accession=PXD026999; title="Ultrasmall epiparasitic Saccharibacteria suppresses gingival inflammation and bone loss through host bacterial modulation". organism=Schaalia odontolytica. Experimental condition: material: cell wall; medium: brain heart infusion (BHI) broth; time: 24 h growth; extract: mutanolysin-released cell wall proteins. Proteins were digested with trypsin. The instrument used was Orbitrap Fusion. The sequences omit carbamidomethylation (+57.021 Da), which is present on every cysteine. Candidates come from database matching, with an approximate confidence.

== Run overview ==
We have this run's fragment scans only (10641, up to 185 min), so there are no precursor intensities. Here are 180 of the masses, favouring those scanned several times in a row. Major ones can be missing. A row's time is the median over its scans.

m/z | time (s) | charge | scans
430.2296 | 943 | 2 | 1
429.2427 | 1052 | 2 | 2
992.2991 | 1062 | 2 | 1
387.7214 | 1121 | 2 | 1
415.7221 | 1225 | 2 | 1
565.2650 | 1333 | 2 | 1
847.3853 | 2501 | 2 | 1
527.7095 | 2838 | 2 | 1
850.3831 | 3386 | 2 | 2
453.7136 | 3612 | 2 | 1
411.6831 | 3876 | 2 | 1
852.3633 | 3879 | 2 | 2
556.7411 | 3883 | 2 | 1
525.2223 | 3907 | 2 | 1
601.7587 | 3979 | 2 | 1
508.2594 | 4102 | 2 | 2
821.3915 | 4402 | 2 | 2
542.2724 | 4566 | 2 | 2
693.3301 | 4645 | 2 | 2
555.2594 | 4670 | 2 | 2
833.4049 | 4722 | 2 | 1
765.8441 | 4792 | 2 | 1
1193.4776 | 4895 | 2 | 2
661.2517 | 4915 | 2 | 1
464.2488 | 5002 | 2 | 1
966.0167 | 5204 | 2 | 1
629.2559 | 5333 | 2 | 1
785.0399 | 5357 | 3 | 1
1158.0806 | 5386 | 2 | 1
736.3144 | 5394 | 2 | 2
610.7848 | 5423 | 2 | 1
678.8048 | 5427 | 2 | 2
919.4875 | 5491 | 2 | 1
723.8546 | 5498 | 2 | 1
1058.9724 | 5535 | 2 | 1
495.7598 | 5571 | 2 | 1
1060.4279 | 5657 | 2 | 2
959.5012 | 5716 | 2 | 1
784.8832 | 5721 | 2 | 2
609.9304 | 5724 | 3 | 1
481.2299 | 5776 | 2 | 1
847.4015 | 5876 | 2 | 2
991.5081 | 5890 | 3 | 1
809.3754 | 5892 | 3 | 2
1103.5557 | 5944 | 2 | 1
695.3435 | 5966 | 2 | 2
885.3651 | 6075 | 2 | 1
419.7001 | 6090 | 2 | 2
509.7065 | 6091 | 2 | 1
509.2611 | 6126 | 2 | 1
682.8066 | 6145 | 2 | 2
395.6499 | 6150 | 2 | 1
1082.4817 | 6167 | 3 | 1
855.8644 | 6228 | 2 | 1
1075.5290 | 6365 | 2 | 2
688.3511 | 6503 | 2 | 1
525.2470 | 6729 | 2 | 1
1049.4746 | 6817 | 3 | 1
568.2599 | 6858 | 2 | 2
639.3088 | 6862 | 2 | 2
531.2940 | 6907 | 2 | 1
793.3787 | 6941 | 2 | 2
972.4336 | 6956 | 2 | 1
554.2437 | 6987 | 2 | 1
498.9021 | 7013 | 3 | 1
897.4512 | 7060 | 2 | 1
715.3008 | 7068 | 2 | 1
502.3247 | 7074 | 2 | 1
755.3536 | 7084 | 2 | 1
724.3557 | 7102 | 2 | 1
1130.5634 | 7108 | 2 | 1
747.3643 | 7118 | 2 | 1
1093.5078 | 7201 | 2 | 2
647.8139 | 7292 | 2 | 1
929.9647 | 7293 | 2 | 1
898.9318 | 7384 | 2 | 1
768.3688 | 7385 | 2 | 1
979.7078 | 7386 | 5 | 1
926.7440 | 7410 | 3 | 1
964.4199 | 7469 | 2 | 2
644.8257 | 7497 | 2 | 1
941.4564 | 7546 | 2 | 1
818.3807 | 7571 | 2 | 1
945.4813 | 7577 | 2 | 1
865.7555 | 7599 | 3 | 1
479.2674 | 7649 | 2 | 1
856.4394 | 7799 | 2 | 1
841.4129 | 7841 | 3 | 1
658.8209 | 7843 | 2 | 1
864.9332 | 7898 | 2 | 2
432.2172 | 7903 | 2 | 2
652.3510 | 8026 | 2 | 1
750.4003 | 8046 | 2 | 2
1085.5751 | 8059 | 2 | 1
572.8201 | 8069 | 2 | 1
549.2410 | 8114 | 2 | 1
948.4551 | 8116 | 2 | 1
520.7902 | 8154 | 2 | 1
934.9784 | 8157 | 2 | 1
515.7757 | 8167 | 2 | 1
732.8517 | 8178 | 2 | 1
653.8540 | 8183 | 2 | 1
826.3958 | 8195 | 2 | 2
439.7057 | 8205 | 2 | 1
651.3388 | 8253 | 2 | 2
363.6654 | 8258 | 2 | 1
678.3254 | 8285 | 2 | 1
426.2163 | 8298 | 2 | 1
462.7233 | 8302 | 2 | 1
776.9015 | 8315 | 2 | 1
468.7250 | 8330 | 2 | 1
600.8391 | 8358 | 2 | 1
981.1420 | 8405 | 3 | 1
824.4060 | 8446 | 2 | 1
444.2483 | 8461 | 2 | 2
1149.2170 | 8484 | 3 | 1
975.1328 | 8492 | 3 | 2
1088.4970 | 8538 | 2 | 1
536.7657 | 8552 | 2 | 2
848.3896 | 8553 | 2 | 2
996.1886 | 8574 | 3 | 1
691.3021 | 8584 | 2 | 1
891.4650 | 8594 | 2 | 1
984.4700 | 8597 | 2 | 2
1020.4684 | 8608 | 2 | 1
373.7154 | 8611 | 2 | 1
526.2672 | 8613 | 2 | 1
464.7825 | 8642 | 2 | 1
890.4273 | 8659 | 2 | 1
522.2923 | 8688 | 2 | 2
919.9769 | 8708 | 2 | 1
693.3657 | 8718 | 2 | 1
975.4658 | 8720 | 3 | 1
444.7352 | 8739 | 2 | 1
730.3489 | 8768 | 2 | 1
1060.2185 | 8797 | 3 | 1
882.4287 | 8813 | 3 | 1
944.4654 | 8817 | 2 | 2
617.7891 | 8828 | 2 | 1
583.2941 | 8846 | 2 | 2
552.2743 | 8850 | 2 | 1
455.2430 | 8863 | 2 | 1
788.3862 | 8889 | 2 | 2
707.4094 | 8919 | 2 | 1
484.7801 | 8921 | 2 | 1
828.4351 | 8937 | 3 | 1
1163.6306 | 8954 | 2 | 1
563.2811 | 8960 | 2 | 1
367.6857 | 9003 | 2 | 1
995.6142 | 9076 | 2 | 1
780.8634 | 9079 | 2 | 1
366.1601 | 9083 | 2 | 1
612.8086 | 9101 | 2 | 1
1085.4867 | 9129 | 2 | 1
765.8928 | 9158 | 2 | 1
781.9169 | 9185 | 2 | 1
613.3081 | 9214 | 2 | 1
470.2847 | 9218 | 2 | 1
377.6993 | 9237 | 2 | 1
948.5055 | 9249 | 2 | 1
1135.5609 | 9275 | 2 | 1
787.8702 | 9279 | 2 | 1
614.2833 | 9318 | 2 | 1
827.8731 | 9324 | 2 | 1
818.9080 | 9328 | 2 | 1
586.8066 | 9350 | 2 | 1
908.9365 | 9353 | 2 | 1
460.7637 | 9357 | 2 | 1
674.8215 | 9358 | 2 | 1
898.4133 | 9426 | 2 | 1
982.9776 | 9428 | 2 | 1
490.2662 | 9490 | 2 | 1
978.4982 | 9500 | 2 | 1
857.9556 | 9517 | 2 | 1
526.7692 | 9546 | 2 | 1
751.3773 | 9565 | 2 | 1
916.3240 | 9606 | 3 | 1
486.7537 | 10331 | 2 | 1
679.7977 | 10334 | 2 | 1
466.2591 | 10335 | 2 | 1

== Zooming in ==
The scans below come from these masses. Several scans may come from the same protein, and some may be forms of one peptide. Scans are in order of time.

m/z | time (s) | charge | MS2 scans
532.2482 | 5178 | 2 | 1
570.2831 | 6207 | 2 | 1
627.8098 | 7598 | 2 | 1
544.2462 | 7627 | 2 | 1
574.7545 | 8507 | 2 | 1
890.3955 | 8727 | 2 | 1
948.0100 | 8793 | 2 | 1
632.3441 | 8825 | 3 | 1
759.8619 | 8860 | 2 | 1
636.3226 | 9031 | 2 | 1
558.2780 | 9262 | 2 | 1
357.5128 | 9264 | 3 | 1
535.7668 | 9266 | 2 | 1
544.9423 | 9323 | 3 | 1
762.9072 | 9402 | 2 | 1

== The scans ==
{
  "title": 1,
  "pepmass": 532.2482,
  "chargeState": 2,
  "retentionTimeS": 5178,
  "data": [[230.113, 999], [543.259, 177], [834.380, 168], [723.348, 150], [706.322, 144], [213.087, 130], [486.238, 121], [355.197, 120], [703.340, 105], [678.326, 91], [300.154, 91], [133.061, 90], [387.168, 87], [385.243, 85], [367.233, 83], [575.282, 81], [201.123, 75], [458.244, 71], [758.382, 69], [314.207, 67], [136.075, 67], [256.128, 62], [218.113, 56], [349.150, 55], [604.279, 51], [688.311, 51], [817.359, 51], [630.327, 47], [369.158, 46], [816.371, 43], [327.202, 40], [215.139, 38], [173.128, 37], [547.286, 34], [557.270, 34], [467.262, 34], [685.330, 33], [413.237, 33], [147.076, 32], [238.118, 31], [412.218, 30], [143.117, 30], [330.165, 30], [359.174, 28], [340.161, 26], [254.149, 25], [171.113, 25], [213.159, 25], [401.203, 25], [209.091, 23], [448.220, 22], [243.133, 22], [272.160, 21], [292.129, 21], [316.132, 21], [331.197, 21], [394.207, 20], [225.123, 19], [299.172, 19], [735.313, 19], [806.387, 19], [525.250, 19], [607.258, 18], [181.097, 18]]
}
Fragment matches:
133.061 y1
230.113 y2
316.132 b3
387.168 b4
486.238 b5
543.259 b6
706.322 b7
834.380 b8
213.087 y2-NH3
340.161 y3-H2O
369.158 b4-H2O
525.250 b6-H2O
688.311 b7-H2O
816.371 b8-H2O
817.359 b8-NH3
359.174 a4
458.244 a5
678.326 a7
806.387 a8
143.117 int(AV-CO)
171.113 int(AV)
238.118 int(PSA-H2O)
256.128 int(PSA)
292.129 int(YQ)
349.150 int(GYQ)
355.197 int(PSAV)
412.218 int(PSAVG)
448.220 int(VGYQ)
575.282 int(PSAVGY)
136.075 imm(Y)
Leading candidate: MPSAVGYQPN
Confidence in the match: 99%

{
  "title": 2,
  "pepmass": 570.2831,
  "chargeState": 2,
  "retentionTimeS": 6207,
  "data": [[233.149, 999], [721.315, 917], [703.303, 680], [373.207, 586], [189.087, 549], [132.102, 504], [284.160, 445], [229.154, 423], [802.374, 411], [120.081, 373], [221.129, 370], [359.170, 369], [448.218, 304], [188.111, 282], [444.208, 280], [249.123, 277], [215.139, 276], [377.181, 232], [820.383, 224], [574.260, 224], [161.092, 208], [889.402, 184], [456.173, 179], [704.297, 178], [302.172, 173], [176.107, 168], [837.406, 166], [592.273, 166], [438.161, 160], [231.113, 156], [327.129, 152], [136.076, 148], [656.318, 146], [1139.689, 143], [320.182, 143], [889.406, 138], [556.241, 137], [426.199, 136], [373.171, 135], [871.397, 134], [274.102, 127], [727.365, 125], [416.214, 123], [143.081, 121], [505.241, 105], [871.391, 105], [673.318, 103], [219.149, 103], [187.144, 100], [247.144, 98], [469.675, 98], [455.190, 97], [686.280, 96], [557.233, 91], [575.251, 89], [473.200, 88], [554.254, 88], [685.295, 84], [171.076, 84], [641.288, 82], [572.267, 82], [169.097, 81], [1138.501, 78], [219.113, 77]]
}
Fragment matches:
132.102 y1
233.149 y2
320.182 y3
249.123 b2
377.181 b3
448.218 b4
505.241 b5
592.273 b6
721.315 b7
820.383 b8
215.139 y2-H2O
302.172 y3-H2O
231.113 b2-H2O
359.170 b3-H2O
574.260 b6-H2O
575.251 b6-NH3
703.303 b7-H2O
802.374 b8-H2O
889.406 b9-H2O
221.129 a2
161.092 int(ST-CO)
171.076 int(ST-H2O)
189.087 int(ST)
274.102 int(GSE)
373.171 int(GSEV)
120.081 imm(F)
Leading candidate: FTQAGSEVSTL
Confidence in the match: 99%

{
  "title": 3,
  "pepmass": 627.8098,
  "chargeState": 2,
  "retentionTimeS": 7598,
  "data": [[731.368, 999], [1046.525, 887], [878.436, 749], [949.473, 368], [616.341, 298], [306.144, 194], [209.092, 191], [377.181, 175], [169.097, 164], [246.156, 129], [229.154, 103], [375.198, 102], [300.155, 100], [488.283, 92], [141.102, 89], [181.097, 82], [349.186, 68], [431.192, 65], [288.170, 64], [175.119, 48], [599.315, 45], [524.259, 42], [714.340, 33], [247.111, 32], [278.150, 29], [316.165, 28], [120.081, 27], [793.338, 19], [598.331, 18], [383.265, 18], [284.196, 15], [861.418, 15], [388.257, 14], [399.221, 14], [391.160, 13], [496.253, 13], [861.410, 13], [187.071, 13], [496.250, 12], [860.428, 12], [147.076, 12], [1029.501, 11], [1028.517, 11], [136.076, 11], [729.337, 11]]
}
Fragment matches:
175.119 y1
246.156 y2
375.198 y3
488.283 y4
616.341 y5
731.368 y6
878.436 y7
949.473 y8
1046.525 y9
209.092 b2
306.144 b3
377.181 b4
598.331 y5-H2O
599.315 y5-NH3
714.340 y6-NH3
860.428 y7-H2O
861.410 y7-NH3
1028.517 y9-H2O
1029.501 y9-NH3
181.097 a2
278.150 a3
349.186 a4
141.102 int(PA-CO)
169.097 int(PA)
316.165 int(PAF)
391.160 int(FDQ)
431.192 int(PAFD)
120.081 imm(F)
Leading candidate: [Gln->pyro-Glu]-QPPAFDQLEAR
Confidence in the match: 99%

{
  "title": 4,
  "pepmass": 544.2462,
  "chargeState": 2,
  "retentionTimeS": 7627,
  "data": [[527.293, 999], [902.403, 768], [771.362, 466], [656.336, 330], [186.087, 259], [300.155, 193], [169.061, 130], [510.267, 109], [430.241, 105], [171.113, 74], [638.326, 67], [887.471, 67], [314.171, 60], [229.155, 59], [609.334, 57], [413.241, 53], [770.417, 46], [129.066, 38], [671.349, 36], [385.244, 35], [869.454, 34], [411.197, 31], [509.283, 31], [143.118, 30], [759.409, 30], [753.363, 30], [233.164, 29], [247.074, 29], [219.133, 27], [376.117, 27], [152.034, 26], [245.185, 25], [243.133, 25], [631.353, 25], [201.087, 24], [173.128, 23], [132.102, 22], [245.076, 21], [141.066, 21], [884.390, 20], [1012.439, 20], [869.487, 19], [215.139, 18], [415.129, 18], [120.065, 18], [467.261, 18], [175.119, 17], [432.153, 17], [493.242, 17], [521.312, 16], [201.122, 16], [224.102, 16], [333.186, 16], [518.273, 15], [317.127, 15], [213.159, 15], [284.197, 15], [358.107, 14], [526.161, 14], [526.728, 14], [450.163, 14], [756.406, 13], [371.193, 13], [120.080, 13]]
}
Fragment matches:
175.119 y1
333.186 y3
430.241 y4
527.293 y5
656.336 y6
771.362 y7
902.403 y8
186.087 b2
317.127 b3
432.153 b4
509.283 y5-H2O
510.267 y5-NH3
638.326 y6-H2O
884.390 y8-H2O
169.061 b2-NH3
415.129 b4-NH3
245.076 int(DE)
247.074 int(MD)
358.107 int(MDE-H2O)
376.117 int(MDE)
Leading candidate: GQMDEPPGTR
Confidence in the match: 99%

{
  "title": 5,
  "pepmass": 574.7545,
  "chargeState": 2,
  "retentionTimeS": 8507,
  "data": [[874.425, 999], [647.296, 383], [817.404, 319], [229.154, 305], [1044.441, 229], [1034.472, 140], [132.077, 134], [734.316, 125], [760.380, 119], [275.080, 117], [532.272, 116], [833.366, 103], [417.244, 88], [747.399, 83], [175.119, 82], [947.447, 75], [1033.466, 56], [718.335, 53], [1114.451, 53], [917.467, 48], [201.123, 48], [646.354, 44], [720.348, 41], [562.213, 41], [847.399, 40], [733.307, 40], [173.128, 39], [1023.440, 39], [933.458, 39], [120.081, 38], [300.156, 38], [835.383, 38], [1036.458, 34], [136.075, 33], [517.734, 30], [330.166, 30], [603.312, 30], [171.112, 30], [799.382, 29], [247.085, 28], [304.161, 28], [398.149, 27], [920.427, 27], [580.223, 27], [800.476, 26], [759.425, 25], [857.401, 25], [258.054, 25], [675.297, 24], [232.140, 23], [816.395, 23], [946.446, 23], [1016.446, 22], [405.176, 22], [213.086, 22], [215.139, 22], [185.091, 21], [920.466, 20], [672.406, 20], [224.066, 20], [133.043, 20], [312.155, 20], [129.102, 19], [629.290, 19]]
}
Fragment matches:
175.119 y1
304.161 y2
417.244 y3
532.272 y4
647.296 y5
760.380 y6
817.404 y7
874.425 y8
517.734 y9^2
275.080 b2
629.290 y5-H2O
857.401 y8-NH3
1016.446 y9-H2O
258.054 b2-NH3
247.085 a2
171.112 int(GI)
133.043 imm(C(cam))
Leading candidate: NCGGIDDLER
Confidence in the match: 99%

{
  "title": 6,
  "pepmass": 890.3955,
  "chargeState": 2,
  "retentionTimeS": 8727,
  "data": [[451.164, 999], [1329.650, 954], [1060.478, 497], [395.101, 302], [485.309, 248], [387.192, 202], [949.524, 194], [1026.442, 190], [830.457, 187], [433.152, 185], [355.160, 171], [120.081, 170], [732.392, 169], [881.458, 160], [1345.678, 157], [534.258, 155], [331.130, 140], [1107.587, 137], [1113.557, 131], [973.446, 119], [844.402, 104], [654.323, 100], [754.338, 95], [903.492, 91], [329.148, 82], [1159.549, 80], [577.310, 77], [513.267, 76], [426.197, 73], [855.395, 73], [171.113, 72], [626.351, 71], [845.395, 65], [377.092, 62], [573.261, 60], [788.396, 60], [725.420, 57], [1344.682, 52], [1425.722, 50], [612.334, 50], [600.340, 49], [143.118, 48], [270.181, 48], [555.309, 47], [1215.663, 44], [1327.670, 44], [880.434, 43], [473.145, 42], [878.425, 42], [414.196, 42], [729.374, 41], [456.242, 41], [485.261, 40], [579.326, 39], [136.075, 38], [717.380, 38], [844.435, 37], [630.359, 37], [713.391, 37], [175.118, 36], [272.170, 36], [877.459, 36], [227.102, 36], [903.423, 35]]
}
Fragment matches:
329.148 y2
754.338 y6
534.258 b5
1026.442 b9
120.081 imm(F)
136.075 imm(Y)
Leading candidate: IAEGYYDDVPEQAFY
Confidence in the match: 50%

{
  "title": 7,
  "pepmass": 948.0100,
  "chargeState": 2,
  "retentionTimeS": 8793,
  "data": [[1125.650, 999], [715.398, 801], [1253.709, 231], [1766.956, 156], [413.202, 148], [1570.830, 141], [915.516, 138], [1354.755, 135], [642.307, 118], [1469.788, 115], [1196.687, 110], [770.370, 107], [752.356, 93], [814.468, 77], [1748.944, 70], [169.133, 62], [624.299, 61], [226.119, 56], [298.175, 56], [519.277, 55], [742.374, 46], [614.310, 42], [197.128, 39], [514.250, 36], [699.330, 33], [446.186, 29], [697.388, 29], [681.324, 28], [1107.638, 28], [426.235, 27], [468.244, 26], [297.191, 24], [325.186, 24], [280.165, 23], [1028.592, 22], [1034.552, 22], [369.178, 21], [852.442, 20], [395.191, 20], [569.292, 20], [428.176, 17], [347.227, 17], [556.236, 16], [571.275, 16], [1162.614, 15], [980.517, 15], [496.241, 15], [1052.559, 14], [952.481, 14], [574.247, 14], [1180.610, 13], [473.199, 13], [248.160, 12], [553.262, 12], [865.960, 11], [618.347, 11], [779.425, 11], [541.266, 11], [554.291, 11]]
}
Fragment matches:
248.160 y2
347.227 y3
519.277 y5
618.347 y6
715.398 y7
814.468 y8
915.516 y9
1028.592 y10
1125.650 y11
1196.687 y12
1253.709 y13
1354.755 y14
1469.788 y15
1570.830 y16
1766.956 y18
226.119 b3
325.186 b4
426.235 b5
541.266 b6
642.307 b7
699.330 b8
770.370 b9
1180.610 b13
697.388 y7-H2O
1107.638 y11-H2O
1748.944 y18-H2O
624.299 b7-H2O
681.324 b8-H2O
752.356 b9-H2O
1162.614 b13-H2O
297.191 a4
614.310 a7
742.374 a9
169.133 int(PV-CO)
197.128 int(PV)
280.165 int(PVT-H2O)
298.175 int(PVT)
369.178 int(PVGD)
413.202 int(PVTD)
468.244 int(PVGDV)
514.250 int(PVTDT)
569.292 int(PVGDVT)
571.275 int(PVTDTG)
Leading candidate: GAPVTDTGAPITVPVGDVTK
Confidence in the match: 99%

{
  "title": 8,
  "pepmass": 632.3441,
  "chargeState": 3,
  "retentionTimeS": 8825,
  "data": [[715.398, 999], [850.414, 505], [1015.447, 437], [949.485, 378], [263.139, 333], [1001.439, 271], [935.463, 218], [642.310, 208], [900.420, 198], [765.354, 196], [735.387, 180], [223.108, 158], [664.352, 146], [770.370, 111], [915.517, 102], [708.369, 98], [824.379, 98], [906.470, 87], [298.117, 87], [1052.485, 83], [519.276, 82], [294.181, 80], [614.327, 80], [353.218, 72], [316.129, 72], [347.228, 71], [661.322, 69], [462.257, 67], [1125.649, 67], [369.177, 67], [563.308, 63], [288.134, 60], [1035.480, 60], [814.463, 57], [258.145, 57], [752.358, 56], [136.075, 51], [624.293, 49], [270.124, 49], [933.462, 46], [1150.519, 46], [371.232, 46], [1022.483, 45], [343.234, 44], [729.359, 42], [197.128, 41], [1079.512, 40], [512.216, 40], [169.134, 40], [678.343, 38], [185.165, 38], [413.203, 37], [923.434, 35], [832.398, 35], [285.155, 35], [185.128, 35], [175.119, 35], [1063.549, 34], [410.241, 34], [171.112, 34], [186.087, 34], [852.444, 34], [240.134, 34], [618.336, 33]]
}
The same neutral mass as scan 7, in a different charge state. Recurring here: that scan's b9, y3, y5, y6, y7, y8, y9 and y11.
Fragment matches:
347.228 y3
462.257 y4
519.276 y5
618.336 y6
715.398 y7
814.463 y8
915.517 y9
1125.649 y11
735.387 y15^2
642.310 b7
770.370 b9
624.293 b7-H2O
752.358 b9-H2O
1063.549 b12-H2O
353.218 int(VPVG)
369.177 int(PVGD)
413.203 int(PVTD)
Leading candidate: GAPVTDTGAPITVPVGDVTK
Confidence in the match: 99%

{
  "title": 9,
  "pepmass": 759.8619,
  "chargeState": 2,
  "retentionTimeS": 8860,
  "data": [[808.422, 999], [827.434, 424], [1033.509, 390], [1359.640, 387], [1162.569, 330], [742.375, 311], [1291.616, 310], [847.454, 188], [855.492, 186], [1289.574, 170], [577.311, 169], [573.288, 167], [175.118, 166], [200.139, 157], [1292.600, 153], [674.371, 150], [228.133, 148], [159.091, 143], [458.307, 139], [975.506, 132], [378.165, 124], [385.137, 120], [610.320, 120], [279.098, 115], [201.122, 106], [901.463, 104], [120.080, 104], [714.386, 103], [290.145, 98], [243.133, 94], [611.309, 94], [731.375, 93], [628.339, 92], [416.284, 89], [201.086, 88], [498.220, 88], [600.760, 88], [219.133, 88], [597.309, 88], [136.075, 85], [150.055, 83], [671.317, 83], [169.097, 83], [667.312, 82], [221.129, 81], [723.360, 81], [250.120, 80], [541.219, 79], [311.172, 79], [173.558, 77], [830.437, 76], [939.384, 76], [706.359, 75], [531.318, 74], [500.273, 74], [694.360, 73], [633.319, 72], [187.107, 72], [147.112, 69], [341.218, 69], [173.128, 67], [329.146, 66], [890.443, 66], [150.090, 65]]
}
Fragment matches:
175.118 y1
633.319 y5
847.454 y7
1033.509 y9
1162.569 y10
1291.616 y11
228.133 b2
830.437 y7-NH3
200.139 a2
Leading candidate: NLEEGETLEVTER
Confidence in the match: 90%

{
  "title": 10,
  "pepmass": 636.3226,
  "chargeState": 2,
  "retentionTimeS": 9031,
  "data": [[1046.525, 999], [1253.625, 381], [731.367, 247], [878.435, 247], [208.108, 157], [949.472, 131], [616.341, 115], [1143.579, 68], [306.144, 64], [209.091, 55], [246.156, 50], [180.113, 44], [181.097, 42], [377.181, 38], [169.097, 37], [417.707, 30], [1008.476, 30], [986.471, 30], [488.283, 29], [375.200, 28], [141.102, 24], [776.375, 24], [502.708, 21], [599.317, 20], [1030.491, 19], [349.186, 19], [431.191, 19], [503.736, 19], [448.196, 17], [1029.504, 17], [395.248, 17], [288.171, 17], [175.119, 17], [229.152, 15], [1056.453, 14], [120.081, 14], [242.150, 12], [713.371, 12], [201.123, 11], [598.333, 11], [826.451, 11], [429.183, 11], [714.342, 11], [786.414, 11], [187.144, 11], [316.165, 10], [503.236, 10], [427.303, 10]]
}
Against scan 3, the neutral mass is about 17.03 Da heavier. Recurring here: scan 3's y2, y3, y4, y5, y6, y7, y8 and y9.
Fragment matches:
175.119 y1
246.156 y2
375.200 y3
488.283 y4
616.341 y5
731.367 y6
878.435 y7
949.472 y8
1046.525 y9
1143.579 y10
598.333 y5-H2O
599.317 y5-NH3
714.342 y6-NH3
1029.504 y9-NH3
208.108 b2-H2O
209.091 b2-NH3
306.144 b3-NH3
377.181 b4-NH3
1008.476 b9-H2O
141.102 int(PA-CO)
169.097 int(PA)
242.150 int(QL)
316.165 int(PAF)
431.191 int(PAFD)
120.081 imm(F)
Leading candidate: QPPAFDQLEAR
Confidence in the match: 99%

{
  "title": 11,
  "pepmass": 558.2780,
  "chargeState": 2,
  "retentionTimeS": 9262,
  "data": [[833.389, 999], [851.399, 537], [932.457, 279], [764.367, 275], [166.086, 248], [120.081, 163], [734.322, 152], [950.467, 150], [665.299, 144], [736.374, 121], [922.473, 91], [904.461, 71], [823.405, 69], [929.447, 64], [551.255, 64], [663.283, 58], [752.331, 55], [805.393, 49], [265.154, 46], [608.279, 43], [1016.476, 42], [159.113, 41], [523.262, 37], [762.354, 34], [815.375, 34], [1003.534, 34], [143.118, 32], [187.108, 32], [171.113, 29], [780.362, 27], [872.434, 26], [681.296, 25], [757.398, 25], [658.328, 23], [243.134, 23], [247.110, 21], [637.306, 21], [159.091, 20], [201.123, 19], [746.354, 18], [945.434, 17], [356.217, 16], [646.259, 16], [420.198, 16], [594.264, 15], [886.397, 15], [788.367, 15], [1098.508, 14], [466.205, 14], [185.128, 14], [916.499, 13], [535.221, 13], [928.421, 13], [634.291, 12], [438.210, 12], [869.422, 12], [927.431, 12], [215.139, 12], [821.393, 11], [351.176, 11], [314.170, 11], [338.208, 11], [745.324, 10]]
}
Fragment matches:
166.086 y1
265.154 y2
945.434 y9
1016.476 y10
171.113 b2
551.255 b5
608.279 b6
665.299 b7
764.367 b8
851.399 b9
950.467 b10
927.431 y9-H2O
928.421 y9-NH3
746.354 b8-H2O
833.389 b9-H2O
932.457 b10-H2O
143.118 a2
523.262 a5
637.306 a7
736.374 a8
823.405 a9
922.473 a10
159.113 int(VS-CO)
187.108 int(VS)
351.176 int(HGGV)
120.081 imm(F)
Leading candidate: VAQDHGGVSVF
Confidence in the match: 99%

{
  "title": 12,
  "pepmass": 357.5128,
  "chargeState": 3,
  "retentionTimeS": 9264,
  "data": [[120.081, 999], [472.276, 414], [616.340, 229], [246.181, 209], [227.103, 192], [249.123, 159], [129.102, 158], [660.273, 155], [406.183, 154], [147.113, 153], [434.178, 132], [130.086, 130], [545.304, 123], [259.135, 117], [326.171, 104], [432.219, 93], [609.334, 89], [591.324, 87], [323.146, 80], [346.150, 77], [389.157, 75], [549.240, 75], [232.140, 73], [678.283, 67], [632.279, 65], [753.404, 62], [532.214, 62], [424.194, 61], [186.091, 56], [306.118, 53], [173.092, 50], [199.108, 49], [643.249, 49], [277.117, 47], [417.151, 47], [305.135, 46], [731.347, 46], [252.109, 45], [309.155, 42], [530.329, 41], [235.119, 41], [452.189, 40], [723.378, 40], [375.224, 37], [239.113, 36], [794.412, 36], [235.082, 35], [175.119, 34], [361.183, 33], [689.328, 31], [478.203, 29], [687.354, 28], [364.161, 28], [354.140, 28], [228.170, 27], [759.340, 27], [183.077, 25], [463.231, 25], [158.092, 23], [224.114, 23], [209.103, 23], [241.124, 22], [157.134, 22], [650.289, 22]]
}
Fragment matches:
175.119 y1
232.140 y2
361.183 y3
432.219 y4
545.304 y5
616.340 y6
753.404 y7
158.092 y1-NH3
Leading candidate: TDTHAIAEGR
Confidence in the match: 90%

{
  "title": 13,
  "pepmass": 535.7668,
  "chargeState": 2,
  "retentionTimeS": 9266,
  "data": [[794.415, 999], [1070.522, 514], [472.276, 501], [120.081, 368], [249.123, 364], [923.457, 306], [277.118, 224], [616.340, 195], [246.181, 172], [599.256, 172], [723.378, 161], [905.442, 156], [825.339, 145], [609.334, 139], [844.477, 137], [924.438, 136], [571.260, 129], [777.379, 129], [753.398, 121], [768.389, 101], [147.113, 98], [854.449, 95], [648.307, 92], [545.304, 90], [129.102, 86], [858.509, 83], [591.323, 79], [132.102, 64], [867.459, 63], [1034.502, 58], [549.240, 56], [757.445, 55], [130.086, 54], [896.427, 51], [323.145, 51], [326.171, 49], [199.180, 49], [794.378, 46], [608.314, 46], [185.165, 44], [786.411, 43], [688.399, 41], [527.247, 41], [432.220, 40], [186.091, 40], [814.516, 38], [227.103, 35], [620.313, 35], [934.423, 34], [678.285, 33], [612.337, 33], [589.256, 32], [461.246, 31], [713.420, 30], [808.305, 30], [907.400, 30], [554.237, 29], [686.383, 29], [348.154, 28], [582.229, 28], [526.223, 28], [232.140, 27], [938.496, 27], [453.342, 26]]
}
The same neutral mass as scan 12, at another charge and at about the same time. Shared peaks include scan 12's y2, y4, y5, y6 and y7.
Fragment matches:
232.140 y2
432.220 y4
545.304 y5
616.340 y6
753.398 y7
854.449 y8
526.223 b5
527.247 p-NH3^2
1070.522 p
Leading candidate: TDTHAIAEGR
Confidence in the match: 90%

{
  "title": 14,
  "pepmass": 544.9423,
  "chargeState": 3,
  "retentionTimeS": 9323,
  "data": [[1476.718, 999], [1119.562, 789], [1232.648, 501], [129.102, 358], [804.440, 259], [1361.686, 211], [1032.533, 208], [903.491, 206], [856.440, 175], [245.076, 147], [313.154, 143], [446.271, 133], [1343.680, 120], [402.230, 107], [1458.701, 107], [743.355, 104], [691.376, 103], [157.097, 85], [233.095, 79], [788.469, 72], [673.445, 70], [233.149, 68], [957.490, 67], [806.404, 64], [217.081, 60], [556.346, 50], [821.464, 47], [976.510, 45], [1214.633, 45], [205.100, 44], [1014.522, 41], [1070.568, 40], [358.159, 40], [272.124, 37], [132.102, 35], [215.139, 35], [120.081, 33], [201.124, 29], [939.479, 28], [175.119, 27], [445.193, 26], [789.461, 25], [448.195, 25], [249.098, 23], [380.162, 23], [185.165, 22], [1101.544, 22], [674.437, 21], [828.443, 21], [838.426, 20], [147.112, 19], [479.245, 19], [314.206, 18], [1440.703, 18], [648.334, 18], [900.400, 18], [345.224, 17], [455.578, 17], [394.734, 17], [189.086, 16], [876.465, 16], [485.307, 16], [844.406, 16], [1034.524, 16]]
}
Fragment matches:
175.119 y1
345.224 y3
446.271 y4
788.469 y7
394.734 y7^2
903.491 y8
1032.533 y9
1119.562 y10
1232.648 y11
1361.686 y12
1476.718 y13
157.097 b2
272.124 b3
1458.701 b14
1014.522 y9-H2O
1101.544 y10-H2O
1214.633 y11-H2O
1343.680 y12-H2O
129.102 a2
189.086 int(SE-CO)
201.124 int(LS)
217.081 int(SE)
245.076 int(DE)
358.159 int(DEL)
445.193 int(DELS)
Leading candidate: GVDELSEDDKVTVAR
Confidence in the match: 99%

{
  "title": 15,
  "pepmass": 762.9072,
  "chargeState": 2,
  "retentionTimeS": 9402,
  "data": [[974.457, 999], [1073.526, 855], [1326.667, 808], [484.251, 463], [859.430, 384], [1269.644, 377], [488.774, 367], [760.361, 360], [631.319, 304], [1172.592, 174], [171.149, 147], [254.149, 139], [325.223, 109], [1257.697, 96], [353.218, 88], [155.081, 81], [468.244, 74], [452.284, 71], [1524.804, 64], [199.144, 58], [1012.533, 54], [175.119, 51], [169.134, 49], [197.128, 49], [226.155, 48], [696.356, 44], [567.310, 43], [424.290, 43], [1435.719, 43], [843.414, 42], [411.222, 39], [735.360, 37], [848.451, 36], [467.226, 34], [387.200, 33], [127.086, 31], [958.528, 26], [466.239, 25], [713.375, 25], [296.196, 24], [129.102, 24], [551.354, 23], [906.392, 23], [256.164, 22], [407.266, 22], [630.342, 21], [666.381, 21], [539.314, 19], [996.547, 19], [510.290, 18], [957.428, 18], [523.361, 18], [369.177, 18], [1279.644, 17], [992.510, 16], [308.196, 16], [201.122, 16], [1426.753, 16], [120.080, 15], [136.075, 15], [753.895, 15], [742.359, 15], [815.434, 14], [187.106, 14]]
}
Fragment matches:
175.119 y1
387.200 y3
484.251 y4
631.319 y5
760.361 y6
859.430 y7
974.457 y8
1073.526 y9
1172.592 y10
1269.644 y11
1326.667 y12
713.375 y13^2
199.144 b2
256.164 b3
353.218 b4
452.284 b5
551.354 b6
666.381 b7
466.239 y4-H2O
467.226 y4-NH3
957.428 y8-NH3
171.149 a2
325.223 a4
424.290 a5
523.361 a6
753.895 p-H2O^2
1524.804 p
127.086 int(GP-CO)
155.081 int(GP)
169.134 int(PV-CO)
197.128 int(PV)
254.149 int(VGP)
296.196 int(PVV)
411.222 int(PVVD)
510.290 int(PVVDV)
120.080 imm(F)
Leading candidate: VVGPVVDVEFPPDR
Confidence in the match: 99%

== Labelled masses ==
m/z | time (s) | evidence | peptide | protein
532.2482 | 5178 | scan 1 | MPSAVGYQPN | atpD
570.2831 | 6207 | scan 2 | FTQAGSEVSTL | atpD
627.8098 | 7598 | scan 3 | [Gln->pyro-Glu]-QPPAFDQLEAR | atpD
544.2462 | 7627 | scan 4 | GQMDEPPGTR | atpD
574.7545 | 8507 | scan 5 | NCGGIDDLER | atpD
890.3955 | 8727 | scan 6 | IAEGYYDDVPEQAFY (only a guess) | atpD, if the peptide is right
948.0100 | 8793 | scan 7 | GAPVTDTGAPITVPVGDVTK | atpD
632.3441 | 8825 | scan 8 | GAPVTDTGAPITVPVGDVTK | atpD
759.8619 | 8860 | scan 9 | NLEEGETLEVTER | atpD
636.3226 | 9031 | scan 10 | QPPAFDQLEAR | atpD
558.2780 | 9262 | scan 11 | VAQDHGGVSVF | atpD
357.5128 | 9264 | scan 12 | TDTHAIAEGR | atpD
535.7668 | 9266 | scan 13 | TDTHAIAEGR | atpD
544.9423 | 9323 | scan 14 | GVDELSEDDKVTVAR | atpD
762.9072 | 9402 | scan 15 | VVGPVVDVEFPPDR | atpD

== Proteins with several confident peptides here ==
- Scans 1, 2, 3, 4, 5, 7, 8, 9, 10, 11, 12, 13, 14 and 15: 11 peptides of ATP synthase subunit beta (atpD, A0A0V8RSR2). These scans cover residues 2-11, 15-28, 81-100, 112-124, 130-140, 184-194, 225-234, 266-276, 280-289, 397-411 and 464-473 of its 482 residues. Scan 6 may belong here too.